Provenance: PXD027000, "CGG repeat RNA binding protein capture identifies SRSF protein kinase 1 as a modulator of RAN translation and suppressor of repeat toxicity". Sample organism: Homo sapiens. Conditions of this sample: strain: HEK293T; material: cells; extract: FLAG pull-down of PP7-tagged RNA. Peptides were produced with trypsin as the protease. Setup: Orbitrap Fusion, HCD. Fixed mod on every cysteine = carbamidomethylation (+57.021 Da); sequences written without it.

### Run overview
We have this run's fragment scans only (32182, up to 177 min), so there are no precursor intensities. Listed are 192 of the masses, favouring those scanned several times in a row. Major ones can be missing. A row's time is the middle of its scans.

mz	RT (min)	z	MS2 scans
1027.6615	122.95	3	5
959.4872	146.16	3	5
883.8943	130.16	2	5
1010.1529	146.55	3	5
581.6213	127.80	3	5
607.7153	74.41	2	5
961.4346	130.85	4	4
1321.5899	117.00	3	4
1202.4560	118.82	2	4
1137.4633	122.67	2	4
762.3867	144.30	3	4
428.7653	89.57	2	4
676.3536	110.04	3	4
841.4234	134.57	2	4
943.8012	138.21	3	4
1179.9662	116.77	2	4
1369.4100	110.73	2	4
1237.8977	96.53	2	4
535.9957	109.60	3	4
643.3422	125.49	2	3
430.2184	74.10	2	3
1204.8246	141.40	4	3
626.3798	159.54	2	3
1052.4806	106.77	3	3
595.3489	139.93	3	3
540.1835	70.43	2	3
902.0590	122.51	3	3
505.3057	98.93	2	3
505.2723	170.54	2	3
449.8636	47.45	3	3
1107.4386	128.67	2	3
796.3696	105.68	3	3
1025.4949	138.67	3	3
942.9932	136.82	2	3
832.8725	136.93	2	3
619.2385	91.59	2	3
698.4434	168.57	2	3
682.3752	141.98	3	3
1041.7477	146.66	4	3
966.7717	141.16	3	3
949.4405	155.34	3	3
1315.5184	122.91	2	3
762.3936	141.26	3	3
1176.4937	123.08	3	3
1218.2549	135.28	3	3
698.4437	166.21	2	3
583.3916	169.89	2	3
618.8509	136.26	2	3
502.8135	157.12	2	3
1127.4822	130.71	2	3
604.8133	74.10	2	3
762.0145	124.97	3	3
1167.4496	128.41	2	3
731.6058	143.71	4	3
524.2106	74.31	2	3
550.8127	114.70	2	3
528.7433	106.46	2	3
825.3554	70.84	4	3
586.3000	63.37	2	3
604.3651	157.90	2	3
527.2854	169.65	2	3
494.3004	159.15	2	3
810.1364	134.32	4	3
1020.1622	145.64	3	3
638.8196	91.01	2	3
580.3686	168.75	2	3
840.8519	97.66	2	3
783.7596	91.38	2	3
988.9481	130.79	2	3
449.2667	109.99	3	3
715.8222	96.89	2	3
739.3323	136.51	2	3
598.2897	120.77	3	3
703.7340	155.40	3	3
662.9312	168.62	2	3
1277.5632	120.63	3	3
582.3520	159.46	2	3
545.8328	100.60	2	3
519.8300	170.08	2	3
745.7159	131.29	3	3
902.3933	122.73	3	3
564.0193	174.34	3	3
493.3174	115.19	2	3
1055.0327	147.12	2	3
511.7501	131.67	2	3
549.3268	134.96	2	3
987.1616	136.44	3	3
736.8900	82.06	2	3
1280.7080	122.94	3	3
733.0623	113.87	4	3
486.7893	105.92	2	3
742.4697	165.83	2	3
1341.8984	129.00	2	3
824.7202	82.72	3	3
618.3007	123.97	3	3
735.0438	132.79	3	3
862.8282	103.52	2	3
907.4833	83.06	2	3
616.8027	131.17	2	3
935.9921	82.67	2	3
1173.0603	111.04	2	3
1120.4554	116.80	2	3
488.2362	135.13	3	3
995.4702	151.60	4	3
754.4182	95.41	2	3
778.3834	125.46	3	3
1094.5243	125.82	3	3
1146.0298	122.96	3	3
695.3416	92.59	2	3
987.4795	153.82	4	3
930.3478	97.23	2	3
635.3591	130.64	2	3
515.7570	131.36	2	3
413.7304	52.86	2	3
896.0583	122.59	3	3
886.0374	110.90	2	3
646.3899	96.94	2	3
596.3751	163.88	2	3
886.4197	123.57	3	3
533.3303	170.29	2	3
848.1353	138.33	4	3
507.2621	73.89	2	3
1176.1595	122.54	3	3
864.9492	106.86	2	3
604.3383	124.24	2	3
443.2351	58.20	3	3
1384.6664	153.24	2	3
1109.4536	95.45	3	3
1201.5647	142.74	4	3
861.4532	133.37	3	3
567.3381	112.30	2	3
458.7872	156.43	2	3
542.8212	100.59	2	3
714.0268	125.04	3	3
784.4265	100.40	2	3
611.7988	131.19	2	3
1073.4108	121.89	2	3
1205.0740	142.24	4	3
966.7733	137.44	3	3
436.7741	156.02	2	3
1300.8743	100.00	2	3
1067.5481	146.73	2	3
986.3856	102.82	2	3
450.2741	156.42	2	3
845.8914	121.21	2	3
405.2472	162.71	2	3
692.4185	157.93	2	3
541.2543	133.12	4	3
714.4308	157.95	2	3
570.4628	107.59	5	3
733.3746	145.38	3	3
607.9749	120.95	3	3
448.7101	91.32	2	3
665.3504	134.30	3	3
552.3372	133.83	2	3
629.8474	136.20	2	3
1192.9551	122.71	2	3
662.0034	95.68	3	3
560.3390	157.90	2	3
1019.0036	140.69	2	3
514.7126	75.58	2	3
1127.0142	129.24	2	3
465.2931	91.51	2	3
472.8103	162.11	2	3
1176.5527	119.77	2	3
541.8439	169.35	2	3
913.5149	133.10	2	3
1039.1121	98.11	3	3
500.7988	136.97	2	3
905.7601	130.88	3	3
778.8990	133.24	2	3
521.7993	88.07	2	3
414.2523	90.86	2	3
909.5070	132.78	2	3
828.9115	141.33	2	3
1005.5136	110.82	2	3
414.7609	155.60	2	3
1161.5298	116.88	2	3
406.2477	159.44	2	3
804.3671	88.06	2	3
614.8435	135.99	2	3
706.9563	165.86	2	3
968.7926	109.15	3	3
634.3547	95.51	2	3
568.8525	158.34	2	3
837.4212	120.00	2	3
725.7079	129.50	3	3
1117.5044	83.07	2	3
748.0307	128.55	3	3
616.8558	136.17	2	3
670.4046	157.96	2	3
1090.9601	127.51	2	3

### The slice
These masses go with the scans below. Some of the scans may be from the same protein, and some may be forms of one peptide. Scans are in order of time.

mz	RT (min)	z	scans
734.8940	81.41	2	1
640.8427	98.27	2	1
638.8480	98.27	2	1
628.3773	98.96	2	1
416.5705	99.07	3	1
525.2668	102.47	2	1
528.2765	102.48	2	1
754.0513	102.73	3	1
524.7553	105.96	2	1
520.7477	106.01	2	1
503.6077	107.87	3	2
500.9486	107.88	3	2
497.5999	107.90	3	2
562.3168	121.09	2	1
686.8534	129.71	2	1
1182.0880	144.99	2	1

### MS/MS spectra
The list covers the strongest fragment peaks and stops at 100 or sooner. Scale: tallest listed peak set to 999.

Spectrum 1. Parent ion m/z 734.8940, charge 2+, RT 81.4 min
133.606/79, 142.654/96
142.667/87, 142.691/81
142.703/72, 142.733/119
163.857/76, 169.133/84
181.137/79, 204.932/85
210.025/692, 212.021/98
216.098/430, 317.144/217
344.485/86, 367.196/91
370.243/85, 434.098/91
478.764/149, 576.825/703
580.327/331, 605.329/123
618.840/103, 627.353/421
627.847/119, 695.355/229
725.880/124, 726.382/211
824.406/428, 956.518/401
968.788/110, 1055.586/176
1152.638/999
Assignment: TNTPVK(+4)EDWNVR(+6)
Certainty: 99%
Other candidates: none found
From: General transcription factor II-I (GTF2I, P78347)
Identified fragments: 1152.638 is y9; 576.825 is y9^2; 216.098 is b2; 824.406 is y6; 627.353 is y10^2; 956.518 is y7; 580.327 is y4; 695.355 is y5; 317.144 is b3; 726.382 is p-NH3^2; 1055.586 is y8; 478.764 is y7^2; 725.880 is p-H2O^2; 618.840 is y10-NH3^2; 181.137 is y1

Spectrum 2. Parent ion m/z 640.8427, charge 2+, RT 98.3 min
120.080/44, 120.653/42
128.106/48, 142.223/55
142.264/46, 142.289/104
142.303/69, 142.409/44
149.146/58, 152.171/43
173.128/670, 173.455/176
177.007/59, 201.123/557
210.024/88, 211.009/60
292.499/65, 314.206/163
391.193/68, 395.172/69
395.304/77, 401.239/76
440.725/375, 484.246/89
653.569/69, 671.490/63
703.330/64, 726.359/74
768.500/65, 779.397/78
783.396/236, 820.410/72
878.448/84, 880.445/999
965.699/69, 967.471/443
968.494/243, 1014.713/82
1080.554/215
Assignment: SILSPGGSCGPIK(+8)
Certainty: 75%
Other candidates: none found
From: General transcription factor II-I (GTF2I, P78347), if the peptide is right
Identified fragments: 880.445 is y9; 173.128 is a2; 201.123 is b2; 967.471 is y10; 440.725 is y9^2; 783.396 is y8; 1080.554 is y11; 314.206 is b3; 484.246 is y10^2; 401.239 is b4; 726.359 is y7

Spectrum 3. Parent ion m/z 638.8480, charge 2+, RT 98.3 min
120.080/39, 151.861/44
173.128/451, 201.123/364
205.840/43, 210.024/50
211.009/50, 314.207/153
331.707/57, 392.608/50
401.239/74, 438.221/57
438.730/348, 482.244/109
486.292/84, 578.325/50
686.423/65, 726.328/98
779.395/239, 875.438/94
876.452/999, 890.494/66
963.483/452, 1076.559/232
Assignment: SILSPGGSCGPIK(+4)
Certainty: 85%
Other candidates: none found
From: General transcription factor II-I (GTF2I, P78347)
Identified fragments: 876.452 is y9; 963.483 is y10; 173.128 is a2; 201.123 is b2; 438.730 is y9^2; 779.395 is y8; 1076.559 is y11; 314.207 is b3; 482.244 is y10^2; 401.239 is b4; 578.325 is y5

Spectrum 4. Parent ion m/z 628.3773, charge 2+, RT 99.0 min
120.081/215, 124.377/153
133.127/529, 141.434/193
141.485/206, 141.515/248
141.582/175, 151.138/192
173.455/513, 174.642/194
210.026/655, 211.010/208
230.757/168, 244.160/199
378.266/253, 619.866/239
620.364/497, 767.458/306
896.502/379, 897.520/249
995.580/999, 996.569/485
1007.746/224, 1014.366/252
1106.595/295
Assignment: K(+4)QVEEIFNLK(+4)
Certainty: 99%
Other candidates: none found
From: General transcription factor II-I (GTF2I, P78347)
Identified fragments: 995.580 is y8; 133.127 is y1-H2O; 896.502 is y7; 767.458 is y6; 1106.595 is y9-NH3; 378.266 is y3; 619.866 is p-NH3^2; 120.081 is imm(F); 244.160 is b2-NH3; 151.138 is y1

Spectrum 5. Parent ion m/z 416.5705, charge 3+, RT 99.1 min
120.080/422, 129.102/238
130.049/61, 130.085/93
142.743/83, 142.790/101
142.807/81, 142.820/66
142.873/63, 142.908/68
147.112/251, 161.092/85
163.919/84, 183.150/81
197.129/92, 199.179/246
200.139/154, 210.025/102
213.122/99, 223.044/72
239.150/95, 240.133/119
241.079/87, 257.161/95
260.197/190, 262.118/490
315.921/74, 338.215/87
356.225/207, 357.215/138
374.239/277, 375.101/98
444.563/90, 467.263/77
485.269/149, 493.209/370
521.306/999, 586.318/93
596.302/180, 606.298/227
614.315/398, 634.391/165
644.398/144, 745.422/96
Assignment: KQVEEIFNLK
Certainty: 99%
Other candidates: none found
From: General transcription factor II-I (GTF2I, P78347)
Identified fragments: 521.306 is y4; 262.118 is int. FN; 120.080 is b2-H2O^2; 614.315 is b5; 374.239 is y3; 147.112 is y1; 129.102 is y1-H2O; 356.225 is b3; 260.197 is y2; 596.302 is b5-H2O; 634.391 is y5; 485.269 is b4; 357.215 is y3-NH3; 240.133 is b2-NH3; 745.422 is y6-H2O; 239.150 is b2-H2O; 257.161 is b2; 130.085 is y1-NH3; 586.318 is a5; 338.215 is b3-H2O; 467.263 is b4-H2O

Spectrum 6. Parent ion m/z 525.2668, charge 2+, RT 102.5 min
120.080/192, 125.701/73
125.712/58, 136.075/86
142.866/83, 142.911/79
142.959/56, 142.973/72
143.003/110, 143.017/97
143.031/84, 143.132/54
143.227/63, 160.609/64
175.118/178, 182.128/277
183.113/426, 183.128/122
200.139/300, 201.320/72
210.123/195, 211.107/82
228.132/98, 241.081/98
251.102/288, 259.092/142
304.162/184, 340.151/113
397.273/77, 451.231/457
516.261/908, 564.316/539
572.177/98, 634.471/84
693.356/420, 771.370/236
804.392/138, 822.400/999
Assignment: QVEELFER
Certainty: 99%
Other candidates: none found
From: General transcription factor II-I (GTF2I, P78347)
Identified fragments: 822.400 is y6; 516.261 is p-H2O^2; 564.316 is y4; 451.231 is y3; 693.356 is y5; 200.139 is a2; 210.123 is b2-H2O; 120.080 is imm(F); 304.162 is y2; 175.118 is y1; 259.092 is int. EE; 804.392 is y6-H2O; 340.151 is b3-NH3; 241.081 is int. EE-H2O; 228.132 is b2; 211.107 is b2-NH3

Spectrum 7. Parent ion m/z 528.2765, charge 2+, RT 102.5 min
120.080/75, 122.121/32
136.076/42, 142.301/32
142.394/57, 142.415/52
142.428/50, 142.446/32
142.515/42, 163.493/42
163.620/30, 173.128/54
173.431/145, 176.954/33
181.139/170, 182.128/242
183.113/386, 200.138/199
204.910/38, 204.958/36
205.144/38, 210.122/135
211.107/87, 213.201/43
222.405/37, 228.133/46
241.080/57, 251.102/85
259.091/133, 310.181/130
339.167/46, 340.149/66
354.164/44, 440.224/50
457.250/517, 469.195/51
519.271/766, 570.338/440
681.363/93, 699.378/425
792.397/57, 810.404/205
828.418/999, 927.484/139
Compared with scan 6, this peptide measures about 6.02 Da heavier. Recurring here: that scan's b2. Shifted by that mass: scan 6's y1 to 181.139, y2 to 310.181, y3 to 457.250, y4 to 570.338, y5 to 699.378.
Assignment: QVEELFER(+6)
Certainty: 99%
Other candidates: none found
From: General transcription factor II-I (GTF2I, P78347)
Identified fragments: 828.418 is y6; 519.271 is p-H2O^2; 457.250 is y3; 570.338 is y4; 699.378 is y5; 810.404 is y6-H2O; 200.138 is a2; 181.139 is y1; 927.484 is y7; 210.122 is b2-H2O; 259.091 is int. EE; 310.181 is y2; 681.363 is y5-H2O; 211.107 is b2-NH3; 120.080 is imm(F); 340.149 is b3-NH3; 241.080 is int. EE-H2O; 469.195 is b4-NH3; 440.224 is y3-NH3; 228.133 is b2; 339.167 is b3-H2O

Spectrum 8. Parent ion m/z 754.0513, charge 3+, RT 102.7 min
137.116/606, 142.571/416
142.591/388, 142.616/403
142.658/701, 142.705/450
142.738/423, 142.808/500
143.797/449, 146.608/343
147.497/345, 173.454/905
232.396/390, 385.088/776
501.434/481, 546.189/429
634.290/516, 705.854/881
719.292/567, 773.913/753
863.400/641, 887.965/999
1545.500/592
Assignment: EDLQLDK(+8)PASGVK(+8)EEWYAR(+10)
Certainty: 60%
Other candidates: none found
From: General transcription factor II-I (GTF2I, P78347), if the peptide is right
Identified fragments: 887.965 is y15^2; 705.854 is y12^2; 773.913 is y13^2; 863.400 is y6

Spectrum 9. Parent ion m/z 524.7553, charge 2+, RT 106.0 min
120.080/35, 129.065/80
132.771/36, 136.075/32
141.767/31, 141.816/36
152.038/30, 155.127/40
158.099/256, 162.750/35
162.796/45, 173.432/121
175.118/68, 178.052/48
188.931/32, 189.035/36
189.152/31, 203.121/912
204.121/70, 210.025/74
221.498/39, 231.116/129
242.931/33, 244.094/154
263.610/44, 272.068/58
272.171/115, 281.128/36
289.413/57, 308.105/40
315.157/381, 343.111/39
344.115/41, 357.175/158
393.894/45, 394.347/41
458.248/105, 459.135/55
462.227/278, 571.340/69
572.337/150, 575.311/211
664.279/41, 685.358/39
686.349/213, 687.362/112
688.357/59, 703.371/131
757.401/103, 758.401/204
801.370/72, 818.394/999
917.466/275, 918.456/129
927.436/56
Assignment: MVDQLFCK(+8)
Certainty: 99%
Other candidates: none found
From: General transcription factor II-I (GTF2I, P78347)
Identified fragments: 818.394 is y6; 203.121 is a2; 315.157 is y2; 462.227 is y3; 917.466 is y7; 686.349 is y5-NH3; 575.311 is y4; 357.175 is int. DQL; 244.094 is int. DQ; 703.371 is y5; 231.116 is b2; 801.370 is y6-NH3; 155.127 is y1; 308.105 is int. FC; 120.080 is imm(F)

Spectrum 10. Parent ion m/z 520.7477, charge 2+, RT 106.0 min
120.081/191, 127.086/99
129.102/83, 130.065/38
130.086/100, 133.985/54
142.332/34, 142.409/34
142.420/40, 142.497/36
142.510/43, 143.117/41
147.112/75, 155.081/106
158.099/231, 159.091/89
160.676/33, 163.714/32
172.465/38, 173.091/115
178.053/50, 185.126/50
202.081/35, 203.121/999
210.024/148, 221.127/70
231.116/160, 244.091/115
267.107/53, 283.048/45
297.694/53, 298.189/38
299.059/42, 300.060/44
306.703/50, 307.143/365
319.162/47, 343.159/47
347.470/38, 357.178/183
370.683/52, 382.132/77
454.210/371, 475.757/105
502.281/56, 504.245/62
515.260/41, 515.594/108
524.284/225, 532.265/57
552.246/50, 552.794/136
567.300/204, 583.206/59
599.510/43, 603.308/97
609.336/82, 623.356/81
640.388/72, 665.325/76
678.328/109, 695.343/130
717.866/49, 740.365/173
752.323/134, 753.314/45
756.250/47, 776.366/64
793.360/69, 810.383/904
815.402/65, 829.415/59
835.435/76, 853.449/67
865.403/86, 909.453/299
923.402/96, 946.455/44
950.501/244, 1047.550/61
Relative to scan 9, the neutral mass is about 8.02 Da lighter. Recurring here: that scan's b2. Shifted by that mass: scan 9's y1 to 147.112, y2 to 307.143, y3 to 454.210, y4 to 567.300, y5 to 695.343.
Assignment: MVDQLFCK
Certainty: 99%
Other candidates: none found
From: General transcription factor II-I (GTF2I, P78347)
Identified fragments: 203.121 is a2; 810.383 is y6; 454.210 is y3; 307.143 is y2; 909.453 is y7; 567.300 is y4; 120.081 is imm(F); 357.178 is int. DQL; 231.116 is b2; 695.343 is y5; 244.091 is int. DQ; 678.328 is y5-NH3; 130.086 is y1-NH3; 129.102 is y1-H2O; 147.112 is y1; 793.360 is y6-NH3; 504.245 is int. DQLF; 343.159 is int. VDQ
Further peaks fit a co-eluting peptide: AEDEHLGILGPPIHANVGDK [z=4] - 319.162 is y3; 603.308 is y6; 740.365 is y7; 752.323 is b7; 853.449 is y8; 865.403 is b8; 950.501 is y9; 1047.550 is y10

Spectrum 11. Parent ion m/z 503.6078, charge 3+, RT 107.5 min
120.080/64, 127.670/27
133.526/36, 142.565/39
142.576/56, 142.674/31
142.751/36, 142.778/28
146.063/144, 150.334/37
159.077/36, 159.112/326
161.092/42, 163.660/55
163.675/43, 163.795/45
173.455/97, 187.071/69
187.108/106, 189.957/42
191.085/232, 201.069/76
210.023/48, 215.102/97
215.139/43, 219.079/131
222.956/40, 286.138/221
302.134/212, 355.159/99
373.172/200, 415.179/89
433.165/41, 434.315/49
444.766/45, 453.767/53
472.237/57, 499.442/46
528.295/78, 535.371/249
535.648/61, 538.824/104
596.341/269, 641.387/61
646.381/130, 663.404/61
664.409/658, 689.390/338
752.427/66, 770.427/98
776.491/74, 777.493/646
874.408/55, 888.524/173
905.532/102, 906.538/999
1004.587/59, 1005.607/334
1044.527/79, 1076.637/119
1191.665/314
Assignment: MSVDAVEIETLR(+10)K(+8)
Certainty: 99%
Other candidates: none found
From: General transcription factor II-I (GTF2I, P78347)
Identified fragments: 906.538 is y7; 664.409 is y5; 777.493 is y6; 689.390 is y12^2; 1005.607 is y8; 159.112 is int. SV-CO; 1191.665 is y10; 596.341 is y10^2; 535.371 is y4; 191.085 is a2; 286.138 is int. VDA; 302.134 is int. SVD; 373.172 is int. SVDA; 888.524 is y7-H2O; 219.079 is b2; 1076.637 is y9; 187.108 is int. SV; 538.824 is y9^2; 215.102 is int. VD; 415.179 is int. DAVE; 201.069 is b2-H2O; 187.071 is int. DA; 453.767 is y7^2; 434.315 is y3; 444.766 is y7-H2O^2; 215.139 is int. TL; 159.077 is int. DA-CO

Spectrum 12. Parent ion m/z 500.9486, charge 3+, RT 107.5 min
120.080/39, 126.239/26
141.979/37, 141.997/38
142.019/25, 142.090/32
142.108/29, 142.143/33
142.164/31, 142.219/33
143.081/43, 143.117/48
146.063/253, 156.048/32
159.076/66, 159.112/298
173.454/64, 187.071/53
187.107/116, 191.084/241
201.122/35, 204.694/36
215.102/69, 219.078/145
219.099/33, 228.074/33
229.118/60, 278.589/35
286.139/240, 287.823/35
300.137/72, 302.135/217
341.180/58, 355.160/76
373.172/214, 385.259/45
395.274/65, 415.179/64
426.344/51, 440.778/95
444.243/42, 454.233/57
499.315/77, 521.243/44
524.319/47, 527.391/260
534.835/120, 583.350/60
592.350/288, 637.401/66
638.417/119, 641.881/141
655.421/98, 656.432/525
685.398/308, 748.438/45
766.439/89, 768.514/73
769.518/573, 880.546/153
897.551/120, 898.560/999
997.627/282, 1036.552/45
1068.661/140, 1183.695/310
Relative to scan 11, this peptide measures about 7.98 Da lighter. Shared peaks include that scan's b2. Shifted by that mass: scan 11's y3 to 426.344, y4 to 527.391, y5 to 656.432, y6 to 769.518, y7 to 898.560.
Assignment: MSVDAVEIETLR(+6)K(+4)
Certainty: 99%
Other candidates: none found
From: General transcription factor II-I (GTF2I, P78347)
Identified fragments: 898.560 is y7; 769.518 is y6; 656.432 is y5; 1183.695 is y10; 685.398 is y12^2; 159.112 is int. SV-CO; 592.350 is y10^2; 997.627 is y8; 527.391 is y4; 191.084 is a2; 286.139 is int. VDA; 302.135 is int. SVD; 373.172 is int. SVDA; 880.546 is y7-H2O; 219.078 is b2; 641.881 is y11^2; 1068.661 is y9; 534.835 is y9^2; 638.417 is y5-H2O; 187.107 is int. SV; 440.778 is y7-H2O^2; 499.315 is y8^2; 300.137 is b3-H2O; 215.102 is int. VD; 159.076 is int. DA-CO; 415.179 is int. DAVE; 583.350 is y10-H2O^2; 229.118 is int. VE; 187.071 is int. DA; 426.344 is y3; 385.259 is y6^2; 201.122 is int. VE-CO

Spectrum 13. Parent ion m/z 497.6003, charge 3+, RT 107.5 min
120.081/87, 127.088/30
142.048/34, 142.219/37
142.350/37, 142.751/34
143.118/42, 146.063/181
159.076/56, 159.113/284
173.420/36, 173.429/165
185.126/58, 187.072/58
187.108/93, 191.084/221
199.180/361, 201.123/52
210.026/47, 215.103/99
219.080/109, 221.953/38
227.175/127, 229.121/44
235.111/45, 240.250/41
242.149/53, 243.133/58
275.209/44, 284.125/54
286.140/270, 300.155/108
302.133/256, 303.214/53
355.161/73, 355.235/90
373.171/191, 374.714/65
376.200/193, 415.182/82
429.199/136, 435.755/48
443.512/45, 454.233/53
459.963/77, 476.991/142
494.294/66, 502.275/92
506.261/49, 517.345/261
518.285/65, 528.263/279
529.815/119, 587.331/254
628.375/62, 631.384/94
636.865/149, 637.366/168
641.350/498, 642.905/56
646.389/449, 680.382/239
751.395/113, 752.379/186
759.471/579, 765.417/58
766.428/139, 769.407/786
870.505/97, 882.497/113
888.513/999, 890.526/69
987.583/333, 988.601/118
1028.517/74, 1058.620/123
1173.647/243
Relative to scan 12, the neutral mass is about 10.04 Da lighter. Shared peaks include scan 12's b2. Shifted by that mass: scan 12's y4 to 517.345, y5 to 646.389, y6 to 759.471, y7 to 888.513, y8 to 987.583.
Assignment: MSVDAVEIETLRK
Certainty: 99%
Other candidates: none found
From: General transcription factor II-I (GTF2I, P78347)
Identified fragments: 888.513 is y7; 759.471 is y6; 646.389 is y5; 987.583 is y8; 286.140 is int. VDA; 517.345 is y4; 302.133 is int. SVD; 587.331 is y10^2; 1173.647 is y10; 680.382 is y12^2; 191.084 is a2; 373.171 is int. SVDA; 637.366 is y11^2+i; 636.865 is y11^2; 1058.620 is y9; 529.815 is y9^2; 219.080 is b2; 300.155 is int. AVE; 870.505 is y7-H2O; 415.182 is int. DAVE; 494.294 is y8^2; 628.375 is y5-H2O; 284.125 is int. SVD-H2O; 303.214 is y2; 435.755 is y7-H2O^2

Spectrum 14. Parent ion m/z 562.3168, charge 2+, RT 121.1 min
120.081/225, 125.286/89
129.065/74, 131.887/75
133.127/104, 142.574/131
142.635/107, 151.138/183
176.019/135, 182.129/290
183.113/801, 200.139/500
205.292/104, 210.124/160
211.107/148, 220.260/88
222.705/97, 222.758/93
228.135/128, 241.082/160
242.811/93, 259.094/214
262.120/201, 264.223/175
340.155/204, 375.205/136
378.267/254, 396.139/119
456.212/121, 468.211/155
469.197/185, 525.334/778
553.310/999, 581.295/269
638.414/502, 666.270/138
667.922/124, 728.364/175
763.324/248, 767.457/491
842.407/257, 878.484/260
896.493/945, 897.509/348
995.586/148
Relative to scan 4, this peptide measures about 132.12 Da lighter. Shared peaks include that scan's y1, y3, y6, y7 and y8.
Assignment: QVEEIFNLK(+4)
Certainty: 99%
Other candidates: none found
From: General transcription factor II-I (GTF2I, P78347)
Identified fragments: 553.310 is p-H2O^2; 896.493 is y7; 525.334 is y4; 638.414 is y5; 200.139 is a2; 767.457 is y6; 581.295 is b5-H2O; 878.484 is y7-H2O; 842.407 is b7-H2O; 378.267 is y3; 120.081 is imm(F); 259.094 is int. EE; 340.155 is b3-NH3; 262.120 is int. FN; 469.197 is b4-NH3; 151.138 is y1; 264.223 is y2; 728.364 is b6-H2O; 241.082 is int. EE-H2O; 210.124 is b2-H2O; 468.211 is b4-H2O; 995.586 is y8; 211.107 is b2-NH3; 375.205 is int. IFN; 228.135 is b2; 133.127 is y1-H2O

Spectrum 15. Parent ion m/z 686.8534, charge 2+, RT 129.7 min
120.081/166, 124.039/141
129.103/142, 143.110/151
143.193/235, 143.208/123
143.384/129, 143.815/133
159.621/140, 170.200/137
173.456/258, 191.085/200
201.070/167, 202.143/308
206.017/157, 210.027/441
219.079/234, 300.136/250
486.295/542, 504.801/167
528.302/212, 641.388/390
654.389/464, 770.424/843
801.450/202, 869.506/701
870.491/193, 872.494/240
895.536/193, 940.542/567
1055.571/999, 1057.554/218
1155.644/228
Relative to scan 13, this peptide measures about 118.09 Da lighter. Recurring here: that scan's b2. Shifted by that mass: that scan's y5 to 528.302 (y4 here), y6 to 641.388 (y5 here), y7 to 770.424 (y6 here), y8 to 869.506 (y7 here), y9 to 940.542 (y8 here).
Assignment: MSVDAVEIETLR(+10)
Certainty: 99%
Other candidates: none found
From: General transcription factor II-I (GTF2I, P78347)
Identified fragments: 1055.571 is y9; 770.424 is y6; 869.506 is y7; 940.542 is y8; 641.388 is y5; 300.136 is b3-H2O; 219.079 is b2; 528.302 is y4; 191.085 is a2; 201.070 is b2-H2O

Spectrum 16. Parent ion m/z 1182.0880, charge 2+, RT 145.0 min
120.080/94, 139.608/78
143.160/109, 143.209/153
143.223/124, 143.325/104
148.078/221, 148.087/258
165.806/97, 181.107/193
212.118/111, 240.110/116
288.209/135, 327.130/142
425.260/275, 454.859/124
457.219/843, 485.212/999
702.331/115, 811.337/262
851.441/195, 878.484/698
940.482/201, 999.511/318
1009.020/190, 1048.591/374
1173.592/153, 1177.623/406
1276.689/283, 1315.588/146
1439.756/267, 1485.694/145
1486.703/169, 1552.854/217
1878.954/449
Assignment: FEAHPNDLYVEGLPENIPFR(+6)
Certainty: 90%
Other candidates: none found
From: General transcription factor II-I (GTF2I, P78347)
Identified fragments: 485.212 is b4; 457.219 is a4; 878.484 is y7; 1878.954 is y16; 1177.623 is y10; 1048.591 is y9; 999.511 is y17-H2O^2; 1276.689 is y11; 425.260 is y3; 1439.756 is y12; 811.337 is b7; 1552.854 is y13; 1486.703 is b13+i; 1173.592 is p-NH3^2; 1315.588 is b11; 1485.694 is b13; 327.130 is int. PND; 120.080 is imm(F)

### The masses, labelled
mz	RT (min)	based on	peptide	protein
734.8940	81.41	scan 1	TNTPVK(+4)EDWNVR(+6)	GTF2I
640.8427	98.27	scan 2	SILSPGGSCGPIK(+8) (uncertain)	GTF2I, if the peptide is right
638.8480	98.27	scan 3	SILSPGGSCGPIK(+4)	GTF2I
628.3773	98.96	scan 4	K(+4)QVEEIFNLK(+4)	GTF2I
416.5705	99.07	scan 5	KQVEEIFNLK	GTF2I
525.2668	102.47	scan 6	QVEELFER	GTF2I
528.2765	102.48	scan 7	QVEELFER(+6)	GTF2I
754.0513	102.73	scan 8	EDLQLDK(+8)PASGVK(+8)EEWYAR(+10) (uncertain)	GTF2I, if the peptide is right
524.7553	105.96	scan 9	MVDQLFCK(+8)	GTF2I
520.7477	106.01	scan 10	MVDQLFCK	GTF2I
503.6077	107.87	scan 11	MSVDAVEIETLR(+10)K(+8)	GTF2I
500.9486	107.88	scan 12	MSVDAVEIETLR(+6)K(+4)	GTF2I
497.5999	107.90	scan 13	MSVDAVEIETLRK	GTF2I
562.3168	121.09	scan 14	QVEEIFNLK(+4)	GTF2I
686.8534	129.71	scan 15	MSVDAVEIETLR(+10)	GTF2I
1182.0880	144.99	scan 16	FEAHPNDLYVEGLPENIPFR(+6)	GTF2I

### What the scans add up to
- Scans 1, 3, 4, 5, 6, 7, 9, 10, 11, 12, 13, 14, 15 and 16: 9 peptides of General transcription factor II-I (GTF2I, P78347). These scans cover residues 102-114, 207-219, 364-371, 469-476, 495-514, 556-567 and 573-582 of its 998 residues. Scans 2 and 8 may belong here too.